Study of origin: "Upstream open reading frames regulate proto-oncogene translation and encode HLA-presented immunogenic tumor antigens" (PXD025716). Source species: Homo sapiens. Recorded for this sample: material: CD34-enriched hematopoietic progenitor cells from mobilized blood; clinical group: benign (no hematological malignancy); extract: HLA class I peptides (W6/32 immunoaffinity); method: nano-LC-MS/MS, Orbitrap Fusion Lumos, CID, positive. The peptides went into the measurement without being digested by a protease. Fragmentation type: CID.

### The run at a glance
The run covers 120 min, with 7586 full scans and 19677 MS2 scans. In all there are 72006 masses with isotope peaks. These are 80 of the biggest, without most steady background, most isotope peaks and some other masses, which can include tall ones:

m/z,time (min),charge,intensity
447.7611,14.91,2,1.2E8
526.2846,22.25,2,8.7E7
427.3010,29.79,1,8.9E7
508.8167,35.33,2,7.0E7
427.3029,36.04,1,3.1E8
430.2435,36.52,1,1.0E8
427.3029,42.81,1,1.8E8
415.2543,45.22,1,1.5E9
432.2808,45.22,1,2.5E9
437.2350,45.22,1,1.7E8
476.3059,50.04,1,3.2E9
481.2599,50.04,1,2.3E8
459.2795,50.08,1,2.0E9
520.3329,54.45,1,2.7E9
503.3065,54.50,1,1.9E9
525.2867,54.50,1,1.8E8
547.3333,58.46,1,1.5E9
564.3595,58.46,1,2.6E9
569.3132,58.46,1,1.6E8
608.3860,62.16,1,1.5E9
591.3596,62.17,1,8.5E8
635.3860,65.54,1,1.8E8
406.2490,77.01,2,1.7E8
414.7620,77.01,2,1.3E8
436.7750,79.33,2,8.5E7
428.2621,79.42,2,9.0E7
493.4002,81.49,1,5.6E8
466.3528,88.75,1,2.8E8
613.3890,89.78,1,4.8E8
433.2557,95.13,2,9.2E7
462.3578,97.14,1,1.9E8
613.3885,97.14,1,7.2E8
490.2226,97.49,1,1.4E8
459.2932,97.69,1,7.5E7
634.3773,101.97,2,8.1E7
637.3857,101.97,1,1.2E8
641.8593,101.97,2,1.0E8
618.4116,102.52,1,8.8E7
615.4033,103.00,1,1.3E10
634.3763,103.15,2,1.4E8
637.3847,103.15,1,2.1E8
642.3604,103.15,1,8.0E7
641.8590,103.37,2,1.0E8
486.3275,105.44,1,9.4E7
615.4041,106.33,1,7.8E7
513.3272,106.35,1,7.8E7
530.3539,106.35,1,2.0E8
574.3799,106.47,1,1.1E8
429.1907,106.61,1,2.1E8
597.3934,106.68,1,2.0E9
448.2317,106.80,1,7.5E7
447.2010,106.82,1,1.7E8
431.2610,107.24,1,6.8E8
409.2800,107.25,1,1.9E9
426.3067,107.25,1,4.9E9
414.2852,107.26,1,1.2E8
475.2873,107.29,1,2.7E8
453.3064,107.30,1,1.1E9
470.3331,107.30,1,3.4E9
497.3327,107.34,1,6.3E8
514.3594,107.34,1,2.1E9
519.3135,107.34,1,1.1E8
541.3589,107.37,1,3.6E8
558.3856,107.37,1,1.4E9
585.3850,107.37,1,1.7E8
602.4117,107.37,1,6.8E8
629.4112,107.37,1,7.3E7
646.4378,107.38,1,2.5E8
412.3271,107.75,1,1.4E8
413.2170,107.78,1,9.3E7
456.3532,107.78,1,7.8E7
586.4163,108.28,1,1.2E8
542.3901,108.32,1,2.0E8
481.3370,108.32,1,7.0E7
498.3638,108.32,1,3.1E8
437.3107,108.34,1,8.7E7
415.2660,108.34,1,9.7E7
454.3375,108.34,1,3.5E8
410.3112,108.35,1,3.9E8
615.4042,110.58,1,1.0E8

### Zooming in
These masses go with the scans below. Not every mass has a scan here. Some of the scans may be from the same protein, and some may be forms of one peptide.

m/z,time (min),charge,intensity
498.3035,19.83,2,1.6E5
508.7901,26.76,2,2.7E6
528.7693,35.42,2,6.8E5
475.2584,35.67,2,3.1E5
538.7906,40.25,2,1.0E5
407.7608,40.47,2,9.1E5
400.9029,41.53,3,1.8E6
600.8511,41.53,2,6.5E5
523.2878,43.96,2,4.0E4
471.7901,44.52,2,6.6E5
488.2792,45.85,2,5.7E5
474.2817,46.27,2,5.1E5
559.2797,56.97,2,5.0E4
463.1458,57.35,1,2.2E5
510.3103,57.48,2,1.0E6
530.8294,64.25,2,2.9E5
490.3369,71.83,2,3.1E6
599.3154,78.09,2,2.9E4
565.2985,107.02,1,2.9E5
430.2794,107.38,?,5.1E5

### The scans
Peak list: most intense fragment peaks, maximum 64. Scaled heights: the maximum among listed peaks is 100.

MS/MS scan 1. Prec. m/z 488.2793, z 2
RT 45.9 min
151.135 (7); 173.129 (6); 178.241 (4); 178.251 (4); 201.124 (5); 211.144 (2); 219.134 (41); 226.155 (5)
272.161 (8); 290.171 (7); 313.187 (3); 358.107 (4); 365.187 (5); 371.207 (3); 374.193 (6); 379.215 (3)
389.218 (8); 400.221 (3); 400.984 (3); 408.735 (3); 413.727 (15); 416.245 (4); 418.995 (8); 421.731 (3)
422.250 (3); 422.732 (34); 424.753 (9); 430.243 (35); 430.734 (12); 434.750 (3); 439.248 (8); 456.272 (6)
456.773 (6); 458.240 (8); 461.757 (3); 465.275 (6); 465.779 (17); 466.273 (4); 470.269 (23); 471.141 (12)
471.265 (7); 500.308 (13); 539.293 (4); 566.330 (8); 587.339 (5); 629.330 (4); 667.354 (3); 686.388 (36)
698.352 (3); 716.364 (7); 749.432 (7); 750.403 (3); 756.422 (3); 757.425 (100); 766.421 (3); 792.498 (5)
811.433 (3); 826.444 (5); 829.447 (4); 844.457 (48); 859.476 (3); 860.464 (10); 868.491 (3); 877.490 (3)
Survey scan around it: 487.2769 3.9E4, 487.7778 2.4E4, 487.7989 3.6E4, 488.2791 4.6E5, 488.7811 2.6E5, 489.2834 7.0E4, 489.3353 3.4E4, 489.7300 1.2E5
Peaks accounted for: 219.134 y2 +SL; 290.171 y3 +A; 500.308 y5 +PL; 587.339 y6 +S; 750.403 y7 +Y; 226.155 b2 +KP; 389.218 b3 +Y; 686.388 b6 +SPL; 757.425 b7 +A; 379.215 b7++; 844.457 b8 +S; 422.732 b8++; 201.124 y2-H2O; 272.161 y3-H2O; 829.447 y8-H2O; 371.207 b3-H2O; 458.240 b4-H2O; 826.444 b8-H2O; 413.727 b8-H2O++; 211.144 internal-PL; 629.330 internal-PYSPLA
Best match: KPYSPLASL 99%
Protein: Nuclear factor of activated T-cells, cytoplasmic 2 (NFATC2, Q13469)

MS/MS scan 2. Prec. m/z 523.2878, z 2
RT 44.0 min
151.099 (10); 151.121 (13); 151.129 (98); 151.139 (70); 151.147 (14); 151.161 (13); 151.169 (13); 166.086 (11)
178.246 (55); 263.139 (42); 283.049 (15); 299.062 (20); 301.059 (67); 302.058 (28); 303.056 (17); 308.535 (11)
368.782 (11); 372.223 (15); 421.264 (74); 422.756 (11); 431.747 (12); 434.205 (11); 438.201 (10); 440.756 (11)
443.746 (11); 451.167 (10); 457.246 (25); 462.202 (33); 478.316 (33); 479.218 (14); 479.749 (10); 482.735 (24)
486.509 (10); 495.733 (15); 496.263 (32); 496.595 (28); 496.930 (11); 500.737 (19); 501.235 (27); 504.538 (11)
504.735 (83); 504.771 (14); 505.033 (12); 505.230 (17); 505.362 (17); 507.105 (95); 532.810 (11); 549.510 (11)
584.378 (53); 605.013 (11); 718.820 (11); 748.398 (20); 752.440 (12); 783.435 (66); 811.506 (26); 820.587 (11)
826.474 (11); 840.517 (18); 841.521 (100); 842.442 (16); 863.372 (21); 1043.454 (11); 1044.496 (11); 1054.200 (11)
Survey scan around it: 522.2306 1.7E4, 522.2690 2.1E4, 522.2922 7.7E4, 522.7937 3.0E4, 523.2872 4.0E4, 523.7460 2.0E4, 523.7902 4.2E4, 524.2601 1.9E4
Peaks accounted for: 166.086 y1 +F; 263.139 y2 +P; 479.218 y4 +SE; 748.398 y6 +IR; 783.435 b7; 431.747 b8-H2O++
Best match: SPIIRSEPF 70%
Protein: Bromodomain-containing protein 4 (BRD4, O60885), if the peptide is right

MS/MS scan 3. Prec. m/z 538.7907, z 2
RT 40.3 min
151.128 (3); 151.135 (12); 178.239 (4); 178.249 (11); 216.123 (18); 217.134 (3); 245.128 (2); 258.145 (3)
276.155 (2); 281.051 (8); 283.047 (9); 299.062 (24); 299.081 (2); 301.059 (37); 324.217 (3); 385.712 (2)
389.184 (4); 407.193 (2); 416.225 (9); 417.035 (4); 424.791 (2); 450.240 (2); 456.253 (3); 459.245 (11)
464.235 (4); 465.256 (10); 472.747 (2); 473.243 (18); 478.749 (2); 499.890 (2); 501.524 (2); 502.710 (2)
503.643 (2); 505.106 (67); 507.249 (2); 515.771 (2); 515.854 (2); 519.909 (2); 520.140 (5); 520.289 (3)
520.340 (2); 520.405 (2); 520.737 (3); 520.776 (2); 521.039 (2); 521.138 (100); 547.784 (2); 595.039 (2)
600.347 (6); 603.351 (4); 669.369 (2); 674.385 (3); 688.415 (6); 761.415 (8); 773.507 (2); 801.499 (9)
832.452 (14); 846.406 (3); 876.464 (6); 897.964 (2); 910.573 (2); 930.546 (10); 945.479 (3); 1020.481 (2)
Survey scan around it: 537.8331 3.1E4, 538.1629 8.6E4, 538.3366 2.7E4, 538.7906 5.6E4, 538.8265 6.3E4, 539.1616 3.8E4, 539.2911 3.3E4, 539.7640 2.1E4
Peaks accounted for: 603.351 y5; 674.385 y6 +A; 761.415 y7 +S; 832.452 y8 +A; 465.256 y9++ +P; 245.128 b2 +FP; 846.406 b8; 945.479 b9 +V; 473.243 b9++; 456.253 y9-H2O++; 464.235 b9-H2O++; 217.134 a2
Best match: FPASADRTVI 90%
Protein: Protein disulfide-isomerase (P4HB, P07237)

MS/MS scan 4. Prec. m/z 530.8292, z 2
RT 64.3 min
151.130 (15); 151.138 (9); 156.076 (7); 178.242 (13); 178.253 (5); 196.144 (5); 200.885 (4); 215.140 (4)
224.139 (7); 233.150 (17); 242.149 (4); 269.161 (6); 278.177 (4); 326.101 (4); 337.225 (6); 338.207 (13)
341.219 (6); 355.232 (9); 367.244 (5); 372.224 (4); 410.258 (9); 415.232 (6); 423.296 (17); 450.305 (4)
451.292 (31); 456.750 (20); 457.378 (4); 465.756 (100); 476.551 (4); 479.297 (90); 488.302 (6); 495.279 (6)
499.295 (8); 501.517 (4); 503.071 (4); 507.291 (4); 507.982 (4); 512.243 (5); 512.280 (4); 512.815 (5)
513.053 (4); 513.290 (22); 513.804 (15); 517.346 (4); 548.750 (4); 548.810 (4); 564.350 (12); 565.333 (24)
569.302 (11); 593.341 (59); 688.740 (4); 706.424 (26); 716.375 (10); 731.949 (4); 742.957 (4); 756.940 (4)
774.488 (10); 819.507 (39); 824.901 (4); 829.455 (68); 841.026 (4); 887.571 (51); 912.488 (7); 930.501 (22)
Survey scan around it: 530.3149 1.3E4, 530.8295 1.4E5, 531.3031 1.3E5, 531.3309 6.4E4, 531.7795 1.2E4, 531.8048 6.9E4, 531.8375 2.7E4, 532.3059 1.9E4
Peaks accounted for: 156.076 y1 +H; 269.161 y2 +L; 479.297 y4 +PL; 593.341 y5 +N; 706.424 y6 +L; 819.507 y7 +L; 410.258 y7++; 242.149 b2 +QL; 355.232 b3 +L; 224.139 b2-H2O; 337.225 b3-H2O; 338.207 b3-NH3; 450.305 b4-H2O; 451.292 b4-NH3; 564.350 b5-H2O; 565.333 b5-NH3; 774.488 b7-H2O; 887.571 b8-H2O; 341.219 internal-LLN
Best match: QLLLNPLLH 99%
Protein: Ribonucleoprotein PTB-binding 1 (RAVER1, Q8IY67)
Probably mixed in: RPISDFLTL (2+), giving 233.150 y2; 367.244 b3; 569.302 b5; 716.375 b6; 829.455 b7; 930.501 b8

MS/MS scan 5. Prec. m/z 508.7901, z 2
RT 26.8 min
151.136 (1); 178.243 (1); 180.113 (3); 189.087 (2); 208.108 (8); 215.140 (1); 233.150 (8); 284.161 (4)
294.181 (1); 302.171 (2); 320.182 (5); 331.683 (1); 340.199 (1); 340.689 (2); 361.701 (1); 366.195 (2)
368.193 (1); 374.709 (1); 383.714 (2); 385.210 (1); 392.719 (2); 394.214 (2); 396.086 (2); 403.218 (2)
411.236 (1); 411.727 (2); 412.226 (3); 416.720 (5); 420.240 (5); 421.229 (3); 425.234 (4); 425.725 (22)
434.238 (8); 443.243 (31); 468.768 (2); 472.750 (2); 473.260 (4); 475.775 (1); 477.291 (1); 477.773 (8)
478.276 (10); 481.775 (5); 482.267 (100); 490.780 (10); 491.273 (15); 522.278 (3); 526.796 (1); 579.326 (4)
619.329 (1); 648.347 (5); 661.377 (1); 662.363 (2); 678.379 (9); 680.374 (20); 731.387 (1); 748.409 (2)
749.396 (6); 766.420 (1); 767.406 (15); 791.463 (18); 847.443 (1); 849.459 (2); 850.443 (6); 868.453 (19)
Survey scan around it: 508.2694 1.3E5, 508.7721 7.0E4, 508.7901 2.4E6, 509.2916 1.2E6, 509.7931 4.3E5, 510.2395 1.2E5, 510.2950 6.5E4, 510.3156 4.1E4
Peaks accounted for: 233.150 y2 +TL; 320.182 y3 +S; 421.229 y4 +T; 522.278 y5 +T; 678.379 y6 +R; 791.463 y7 +L; 392.719 b7++; 443.243 b8++ +T; 215.140 y2-H2O; 302.171 y3-H2O; 403.218 y4-H2O; 208.108 b2-H2O; 477.291 b4-H2O; 478.276 b4-NH3; 579.326 b5-NH3; 680.374 b6-NH3; 340.199 b6-H2O++; 340.689 b6-NH3++; 766.420 b7-H2O; 767.406 b7-NH3; 383.714 b7-H2O++; 868.453 b8-NH3; 434.238 b8-H2O++; 189.087 internal-TS
Best match: QPLRTTSTL 99%
Protein: Histone-lysine N-methyltransferase EHMT1 (EHMT1, Q9H9B1)

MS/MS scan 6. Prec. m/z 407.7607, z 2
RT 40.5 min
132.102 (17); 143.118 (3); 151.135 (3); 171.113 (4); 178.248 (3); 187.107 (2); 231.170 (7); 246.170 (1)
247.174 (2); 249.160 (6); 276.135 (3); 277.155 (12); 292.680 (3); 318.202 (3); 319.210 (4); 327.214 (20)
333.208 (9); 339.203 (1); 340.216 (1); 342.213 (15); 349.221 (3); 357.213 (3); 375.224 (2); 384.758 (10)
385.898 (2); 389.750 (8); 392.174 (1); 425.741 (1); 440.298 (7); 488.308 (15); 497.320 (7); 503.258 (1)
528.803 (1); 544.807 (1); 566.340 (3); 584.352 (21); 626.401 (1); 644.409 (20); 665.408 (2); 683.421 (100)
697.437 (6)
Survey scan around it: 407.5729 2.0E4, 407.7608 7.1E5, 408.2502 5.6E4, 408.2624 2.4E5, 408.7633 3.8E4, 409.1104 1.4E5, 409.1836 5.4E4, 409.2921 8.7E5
Peaks accounted for: 132.102 y1 +L; 231.170 y2 +V; 318.202 y3 +S; 375.224 y4 +G; 488.308 y5 +I; 644.409 y6 +R; 171.113 b2 +AV; 327.214 b3 +R; 440.298 b4 +I; 497.320 b5 +G; 584.352 b6 +S; 292.680 b6++; 683.421 b7 +V; 342.213 b7++; 357.213 y4-H2O; 626.401 y6-H2O; 566.340 b6-H2O; 665.408 b7-H2O; 333.208 b7-H2O++; 143.118 a2; 187.107 internal-SV
Best match: AVRIGSVL 99%
Protein: RNA polymerase II subunit A C-terminal domain phosphatase (CTDP1, Q9Y5B0)

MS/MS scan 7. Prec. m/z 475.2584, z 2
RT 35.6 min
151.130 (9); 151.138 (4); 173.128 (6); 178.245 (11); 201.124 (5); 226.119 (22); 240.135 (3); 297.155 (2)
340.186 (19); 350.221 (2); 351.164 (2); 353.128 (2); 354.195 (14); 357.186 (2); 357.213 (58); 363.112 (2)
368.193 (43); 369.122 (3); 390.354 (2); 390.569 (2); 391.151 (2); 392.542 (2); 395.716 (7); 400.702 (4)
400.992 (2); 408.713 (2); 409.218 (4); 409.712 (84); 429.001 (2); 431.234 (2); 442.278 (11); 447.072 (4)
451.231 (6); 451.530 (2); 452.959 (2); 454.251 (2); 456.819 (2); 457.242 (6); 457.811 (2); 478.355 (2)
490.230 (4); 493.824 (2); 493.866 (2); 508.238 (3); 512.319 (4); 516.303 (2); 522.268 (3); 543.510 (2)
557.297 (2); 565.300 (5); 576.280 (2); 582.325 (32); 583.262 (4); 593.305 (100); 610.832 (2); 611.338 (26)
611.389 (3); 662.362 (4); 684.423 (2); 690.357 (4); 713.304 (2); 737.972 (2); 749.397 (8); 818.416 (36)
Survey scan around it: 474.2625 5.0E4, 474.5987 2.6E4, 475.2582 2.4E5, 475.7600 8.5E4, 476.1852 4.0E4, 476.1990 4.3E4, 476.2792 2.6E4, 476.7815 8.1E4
Peaks accounted for: 357.213 y3 +PQL; 582.325 y5 +PQ; 240.135 b3 +APA; 368.193 b4 +Q; 593.305 b6 +PQ; 690.357 b7 +P; 818.416 b8 +Q; 340.186 y3-NH3; 565.300 y5-NH3; 351.164 b4-NH3; 576.280 b6-NH3; 662.362 a7; 226.119 internal-QP; 297.155 internal-PAQ; 451.231 internal-QPQP; 522.268 internal-PAQPQ
Best match: APAQPQPQL 95%
Protein: Bromodomain adjacent to zinc finger domain protein 2A (BAZ2A, Q9UIF9)

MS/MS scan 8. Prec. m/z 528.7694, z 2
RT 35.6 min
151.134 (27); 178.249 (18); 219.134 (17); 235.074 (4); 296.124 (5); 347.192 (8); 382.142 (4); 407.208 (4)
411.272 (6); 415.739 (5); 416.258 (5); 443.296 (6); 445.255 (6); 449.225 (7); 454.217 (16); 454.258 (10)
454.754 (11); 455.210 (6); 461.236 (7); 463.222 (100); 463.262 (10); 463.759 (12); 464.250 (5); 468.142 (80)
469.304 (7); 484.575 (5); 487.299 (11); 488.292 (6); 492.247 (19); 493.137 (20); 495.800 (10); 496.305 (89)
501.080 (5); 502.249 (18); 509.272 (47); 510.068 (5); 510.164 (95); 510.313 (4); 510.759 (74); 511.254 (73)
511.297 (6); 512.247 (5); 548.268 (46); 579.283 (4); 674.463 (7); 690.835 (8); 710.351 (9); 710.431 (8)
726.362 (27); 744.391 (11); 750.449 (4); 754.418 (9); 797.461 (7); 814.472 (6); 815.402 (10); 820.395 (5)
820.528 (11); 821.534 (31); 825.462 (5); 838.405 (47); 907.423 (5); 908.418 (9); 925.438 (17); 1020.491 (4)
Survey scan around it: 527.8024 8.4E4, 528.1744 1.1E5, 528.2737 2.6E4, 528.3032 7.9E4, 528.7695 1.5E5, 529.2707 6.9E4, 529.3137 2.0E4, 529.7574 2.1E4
Peaks accounted for: 219.134 y2 +SL; 347.192 y3 +Q; 461.236 y4 +N; 548.268 y5 +S; 744.391 y7 +PV; 509.272 b5; 710.351 b7 +SN; 838.405 b8 +Q; 925.438 b9 +S; 296.124 b3-NH3; 492.247 b5-NH3; 579.283 b6-NH3; 820.395 b8-H2O; 907.423 b9-H2O; 908.418 b9-NH3
Best match: QPSPVSNQSL 99%
Protein: AN1-type zinc finger protein 6 (ZFAND6, Q6FIF0)

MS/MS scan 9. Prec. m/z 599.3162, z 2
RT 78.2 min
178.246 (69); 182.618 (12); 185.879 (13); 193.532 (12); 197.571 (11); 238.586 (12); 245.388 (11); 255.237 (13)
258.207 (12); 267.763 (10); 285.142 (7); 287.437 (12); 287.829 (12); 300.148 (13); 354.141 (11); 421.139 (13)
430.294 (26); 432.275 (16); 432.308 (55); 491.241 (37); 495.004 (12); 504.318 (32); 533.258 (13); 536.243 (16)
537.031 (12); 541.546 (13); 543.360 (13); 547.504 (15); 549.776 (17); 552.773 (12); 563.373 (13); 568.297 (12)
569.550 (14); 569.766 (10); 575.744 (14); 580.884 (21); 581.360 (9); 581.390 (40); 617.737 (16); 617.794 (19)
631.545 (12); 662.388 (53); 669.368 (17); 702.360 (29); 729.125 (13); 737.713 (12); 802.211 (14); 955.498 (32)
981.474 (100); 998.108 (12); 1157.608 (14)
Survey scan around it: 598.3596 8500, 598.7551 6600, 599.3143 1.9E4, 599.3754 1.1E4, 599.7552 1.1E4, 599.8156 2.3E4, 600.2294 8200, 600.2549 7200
Peaks accounted for: none
Best match: none found

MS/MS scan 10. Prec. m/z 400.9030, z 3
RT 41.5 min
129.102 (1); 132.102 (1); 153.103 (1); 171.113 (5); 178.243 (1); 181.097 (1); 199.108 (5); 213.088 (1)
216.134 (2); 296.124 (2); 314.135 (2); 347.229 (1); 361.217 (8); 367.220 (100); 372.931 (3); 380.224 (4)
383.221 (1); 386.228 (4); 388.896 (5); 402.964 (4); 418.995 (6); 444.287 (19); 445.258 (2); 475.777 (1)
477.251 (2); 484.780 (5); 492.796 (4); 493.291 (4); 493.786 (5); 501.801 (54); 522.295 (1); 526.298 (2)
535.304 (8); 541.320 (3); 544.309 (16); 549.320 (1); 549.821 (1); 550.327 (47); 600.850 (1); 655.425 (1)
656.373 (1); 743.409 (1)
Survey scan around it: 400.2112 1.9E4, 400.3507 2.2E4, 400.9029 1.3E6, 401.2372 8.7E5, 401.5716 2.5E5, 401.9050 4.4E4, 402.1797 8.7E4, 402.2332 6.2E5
Peaks accounted for: 132.102 y1 +L; 347.229 y3 +SK; 444.287 y8++; 501.801 y9++ +D; 550.327 y10++ +P; 367.220 y10+++; 199.108 b2 +TP; 314.135 b3 +D; 535.304 b10++; 492.796 y9-H2O++; 493.291 y9-NH3++; 541.320 y10-H2O++; 181.097 b2-H2O; 296.124 b3-H2O; 526.298 b10-H2O++; 171.113 a2; 600.850 parent++; 213.088 internal-PD; 216.134 internal-SK
Best match: TPDTGRILSKL 99%
Protein: 26S proteasome non-ATPase regulatory subunit 4 (PSMD4, P55036) (or a close relative)

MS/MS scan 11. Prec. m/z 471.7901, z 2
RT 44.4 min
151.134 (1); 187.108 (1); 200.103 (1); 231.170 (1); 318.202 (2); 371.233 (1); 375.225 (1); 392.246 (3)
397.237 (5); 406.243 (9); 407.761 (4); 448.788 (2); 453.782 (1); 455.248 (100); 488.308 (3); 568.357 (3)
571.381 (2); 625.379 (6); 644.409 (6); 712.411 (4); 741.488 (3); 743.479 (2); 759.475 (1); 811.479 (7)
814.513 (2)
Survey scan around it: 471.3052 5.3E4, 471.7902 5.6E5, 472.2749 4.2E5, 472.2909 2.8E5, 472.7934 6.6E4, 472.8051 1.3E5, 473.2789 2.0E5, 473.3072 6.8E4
Relative to scan 6, the neutral mass is about 128.06 Da heavier. The peaks in common include scan 6's y2, y3, y4, y5 and y6. Shifted by that mass, divided by the ion's charge: that scan's b4 to 568.357 (b6 here), b5 to 625.379 (b7 here), b6 to 712.411 (b8 here), b7 to 811.479 (b9 here), b7++ to 406.243 (b9++ here).
Peaks accounted for: 231.170 y2 +VL; 318.202 y3 +S; 375.225 y4 +G; 488.308 y5 +I; 644.409 y6 +R; 743.479 y7 +V; 814.513 y8 +A; 407.761 y8++; 200.103 b3 +GAA; 568.357 b6 +VRI; 625.379 b7 +G; 712.411 b8 +S; 811.479 b9 +V; 406.243 b9++; 397.237 b9-H2O++
Best match: GAAVRIGSVL 99%
Protein: RNA polymerase II subunit A C-terminal domain phosphatase (CTDP1, Q9Y5B0)

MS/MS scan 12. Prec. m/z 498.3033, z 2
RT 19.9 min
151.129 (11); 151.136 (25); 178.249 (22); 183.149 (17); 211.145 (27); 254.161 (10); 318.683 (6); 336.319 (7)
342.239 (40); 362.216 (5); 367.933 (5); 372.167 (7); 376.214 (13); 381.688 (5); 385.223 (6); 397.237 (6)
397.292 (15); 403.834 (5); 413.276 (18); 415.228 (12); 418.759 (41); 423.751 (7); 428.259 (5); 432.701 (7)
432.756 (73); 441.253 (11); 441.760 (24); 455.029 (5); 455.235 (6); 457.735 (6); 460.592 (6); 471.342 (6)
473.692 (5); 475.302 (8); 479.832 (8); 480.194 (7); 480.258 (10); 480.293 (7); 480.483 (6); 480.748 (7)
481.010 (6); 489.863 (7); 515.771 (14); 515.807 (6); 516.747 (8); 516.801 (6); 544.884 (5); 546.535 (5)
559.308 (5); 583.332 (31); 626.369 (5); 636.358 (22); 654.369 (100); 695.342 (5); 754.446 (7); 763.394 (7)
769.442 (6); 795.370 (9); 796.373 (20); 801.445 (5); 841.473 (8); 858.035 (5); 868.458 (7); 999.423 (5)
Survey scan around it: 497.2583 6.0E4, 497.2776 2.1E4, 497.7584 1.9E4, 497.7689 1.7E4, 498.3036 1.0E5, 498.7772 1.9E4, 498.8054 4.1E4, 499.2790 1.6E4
Peaks accounted for: 342.239 y3 +PLL; 413.276 y4 +A; 254.161 b2 +RP; 455.235 b4 +SN; 583.332 b5 +K; 654.369 b6 +A; 376.214 b7++ +P; 432.756 b8++ +L; 636.358 b6-H2O; 318.683 b6-H2O++; 423.751 b8-H2O++
Best match: RPSNKAPLL 99%
Protein: Histone-lysine N-methyltransferase EHMT1 (EHMT1, Q9H9B1)

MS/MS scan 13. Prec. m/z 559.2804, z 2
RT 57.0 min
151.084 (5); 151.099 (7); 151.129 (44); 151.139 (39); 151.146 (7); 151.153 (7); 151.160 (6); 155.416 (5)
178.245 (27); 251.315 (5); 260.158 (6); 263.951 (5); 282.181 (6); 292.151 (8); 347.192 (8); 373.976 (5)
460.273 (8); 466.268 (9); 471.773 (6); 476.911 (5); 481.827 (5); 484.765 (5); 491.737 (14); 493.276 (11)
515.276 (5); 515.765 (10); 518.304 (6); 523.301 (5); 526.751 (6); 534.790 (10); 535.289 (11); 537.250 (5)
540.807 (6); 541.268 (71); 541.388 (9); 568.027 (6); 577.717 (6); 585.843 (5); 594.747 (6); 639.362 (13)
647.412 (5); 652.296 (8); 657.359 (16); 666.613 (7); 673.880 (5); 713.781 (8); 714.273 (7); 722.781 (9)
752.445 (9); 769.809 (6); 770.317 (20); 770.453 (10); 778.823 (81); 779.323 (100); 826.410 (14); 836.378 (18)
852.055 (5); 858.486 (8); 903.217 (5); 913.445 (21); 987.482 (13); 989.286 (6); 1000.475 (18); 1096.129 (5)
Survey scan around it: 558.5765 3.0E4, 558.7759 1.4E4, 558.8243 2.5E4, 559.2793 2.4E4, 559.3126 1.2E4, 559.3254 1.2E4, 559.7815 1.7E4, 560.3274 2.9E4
Peaks accounted for: 292.151 y3 +SSV; 652.296 y6 +SSW; 836.378 y8 +PS; 282.181 b3 +APL; 466.268 b5 +PS; 826.410 b8 +SSW; 913.445 b9 +S; 1000.475 b10 +S; 151.084 b2-H2O; 535.289 b6-H2O
Best match: APLPSSSWSSV 90%
Protein: Proto-oncogene c-Rel (REL, Q04864)

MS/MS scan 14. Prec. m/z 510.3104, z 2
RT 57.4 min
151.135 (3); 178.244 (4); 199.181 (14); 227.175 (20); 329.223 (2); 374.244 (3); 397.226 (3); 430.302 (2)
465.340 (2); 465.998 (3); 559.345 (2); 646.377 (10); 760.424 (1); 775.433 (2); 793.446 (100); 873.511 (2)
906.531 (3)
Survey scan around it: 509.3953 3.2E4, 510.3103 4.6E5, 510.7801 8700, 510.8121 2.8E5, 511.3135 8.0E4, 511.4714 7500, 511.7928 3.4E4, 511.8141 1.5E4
Peaks accounted for: 430.302 y4; 559.345 y5 +E; 646.377 y6 +S; 793.446 y7 +F; 397.226 y7++; 906.531 y8 +L; 227.175 b2 +IL; 374.244 b3 +F; 760.424 b7; 873.511 b8 +I; 775.433 y7-H2O; 199.181 a2
Best match: ILFSEGLIK 99%
Protein: Exosome RNA helicase MTR4 (MTREX, P42285)

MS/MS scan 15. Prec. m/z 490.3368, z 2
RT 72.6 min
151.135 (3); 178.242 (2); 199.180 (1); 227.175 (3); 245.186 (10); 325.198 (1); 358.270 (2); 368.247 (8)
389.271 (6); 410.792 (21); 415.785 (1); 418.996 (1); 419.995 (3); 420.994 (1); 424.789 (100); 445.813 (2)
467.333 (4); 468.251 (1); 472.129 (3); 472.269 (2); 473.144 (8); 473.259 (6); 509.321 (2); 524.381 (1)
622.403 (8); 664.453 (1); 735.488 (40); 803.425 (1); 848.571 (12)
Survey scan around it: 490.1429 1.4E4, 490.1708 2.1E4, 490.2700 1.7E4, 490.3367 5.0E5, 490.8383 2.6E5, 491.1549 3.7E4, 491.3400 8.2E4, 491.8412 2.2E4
Peaks accounted for: 245.186 y2 +LL; 358.270 y3 +L; 325.198 b3 +APR; 509.321 b5 +AL; 622.403 b6 +L; 735.488 b7 +L; 368.247 b7++; 848.571 b8 +L; 424.789 b8++; 227.175 y2-H2O; 415.785 b8-H2O++; 664.453 internal-PRALLL
Best match: APRALLLLL 75%; or ARPALLLLL 15%
More than one sequence is compatible with the scan.
Protein: HLA class I histocompatibility antigen, C alpha chain (HLA-C, P10321), if the peptide is right

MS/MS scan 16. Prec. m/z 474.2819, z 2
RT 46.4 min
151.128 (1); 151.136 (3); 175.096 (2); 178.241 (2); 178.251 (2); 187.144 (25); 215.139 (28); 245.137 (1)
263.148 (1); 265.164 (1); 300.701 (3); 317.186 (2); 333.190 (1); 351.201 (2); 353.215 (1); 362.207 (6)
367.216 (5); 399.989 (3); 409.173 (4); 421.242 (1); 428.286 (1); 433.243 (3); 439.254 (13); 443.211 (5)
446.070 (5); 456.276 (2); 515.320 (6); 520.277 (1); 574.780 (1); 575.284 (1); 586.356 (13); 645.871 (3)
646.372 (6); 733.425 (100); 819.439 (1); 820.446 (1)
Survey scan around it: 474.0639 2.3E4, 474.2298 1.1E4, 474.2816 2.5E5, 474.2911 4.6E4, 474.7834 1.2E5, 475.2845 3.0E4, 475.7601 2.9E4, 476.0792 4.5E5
Peaks accounted for: 428.286 y4; 515.320 y5 +S; 586.356 y6 +A; 733.425 y7 +F; 367.216 y7++; 215.139 b2 +TL; 362.207 b3 +F; 433.243 b4 +A; 520.277 b5 +S; 187.144 a2
Best match: TLFASPLAK 99%
Protein: Nuclear envelope pore membrane protein POM 121 (POM121, Q96HA1)

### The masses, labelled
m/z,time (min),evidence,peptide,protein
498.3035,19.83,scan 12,RPSNKAPLL,EHMT1
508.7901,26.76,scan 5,QPLRTTSTL,EHMT1
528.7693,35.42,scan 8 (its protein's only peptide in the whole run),QPSPVSNQSL,ZFAND6 (rests on one peptide)
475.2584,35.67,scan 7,APAQPQPQL,BAZ2A
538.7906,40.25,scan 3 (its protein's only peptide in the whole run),FPASADRTVI,P4HB (rests on one peptide)
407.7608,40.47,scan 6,AVRIGSVL,CTDP1
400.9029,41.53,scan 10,TPDTGRILSKL,PSMD4 (or a close relative)
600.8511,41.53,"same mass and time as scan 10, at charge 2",TPDTGRILSKL,PSMD4 (or a close relative)
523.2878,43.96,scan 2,SPIIRSEPF (uncertain),"BRD4, if the peptide is right"
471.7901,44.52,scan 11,GAAVRIGSVL,CTDP1
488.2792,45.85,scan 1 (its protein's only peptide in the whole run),KPYSPLASL,NFATC2 (rests on one peptide)
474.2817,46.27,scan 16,TLFASPLAK,POM121
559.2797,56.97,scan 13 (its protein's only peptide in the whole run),APLPSSSWSSV,REL (rests on one peptide)
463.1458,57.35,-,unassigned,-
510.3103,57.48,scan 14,ILFSEGLIK,MTREX
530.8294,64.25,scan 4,QLLLNPLLH,RAVER1
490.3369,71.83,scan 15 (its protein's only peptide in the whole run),APRALLLLL (uncertain),"HLA-C, if the peptide is right (rests on one peptide)"
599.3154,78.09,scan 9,unassigned,-
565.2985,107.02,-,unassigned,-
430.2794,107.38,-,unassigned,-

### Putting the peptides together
- Scans 5 and 12: 2 peptides of Histone-lysine N-methyltransferase EHMT1 (EHMT1, Q9H9B1). These scans cover residues 135-143 and 564-572 of its 1298 residues.
- Scans 6 and 11: 2 peptides of RNA polymerase II subunit A C-terminal domain phosphatase (CTDP1, Q9Y5B0). These scans cover residues 40-49 of its 961 residues.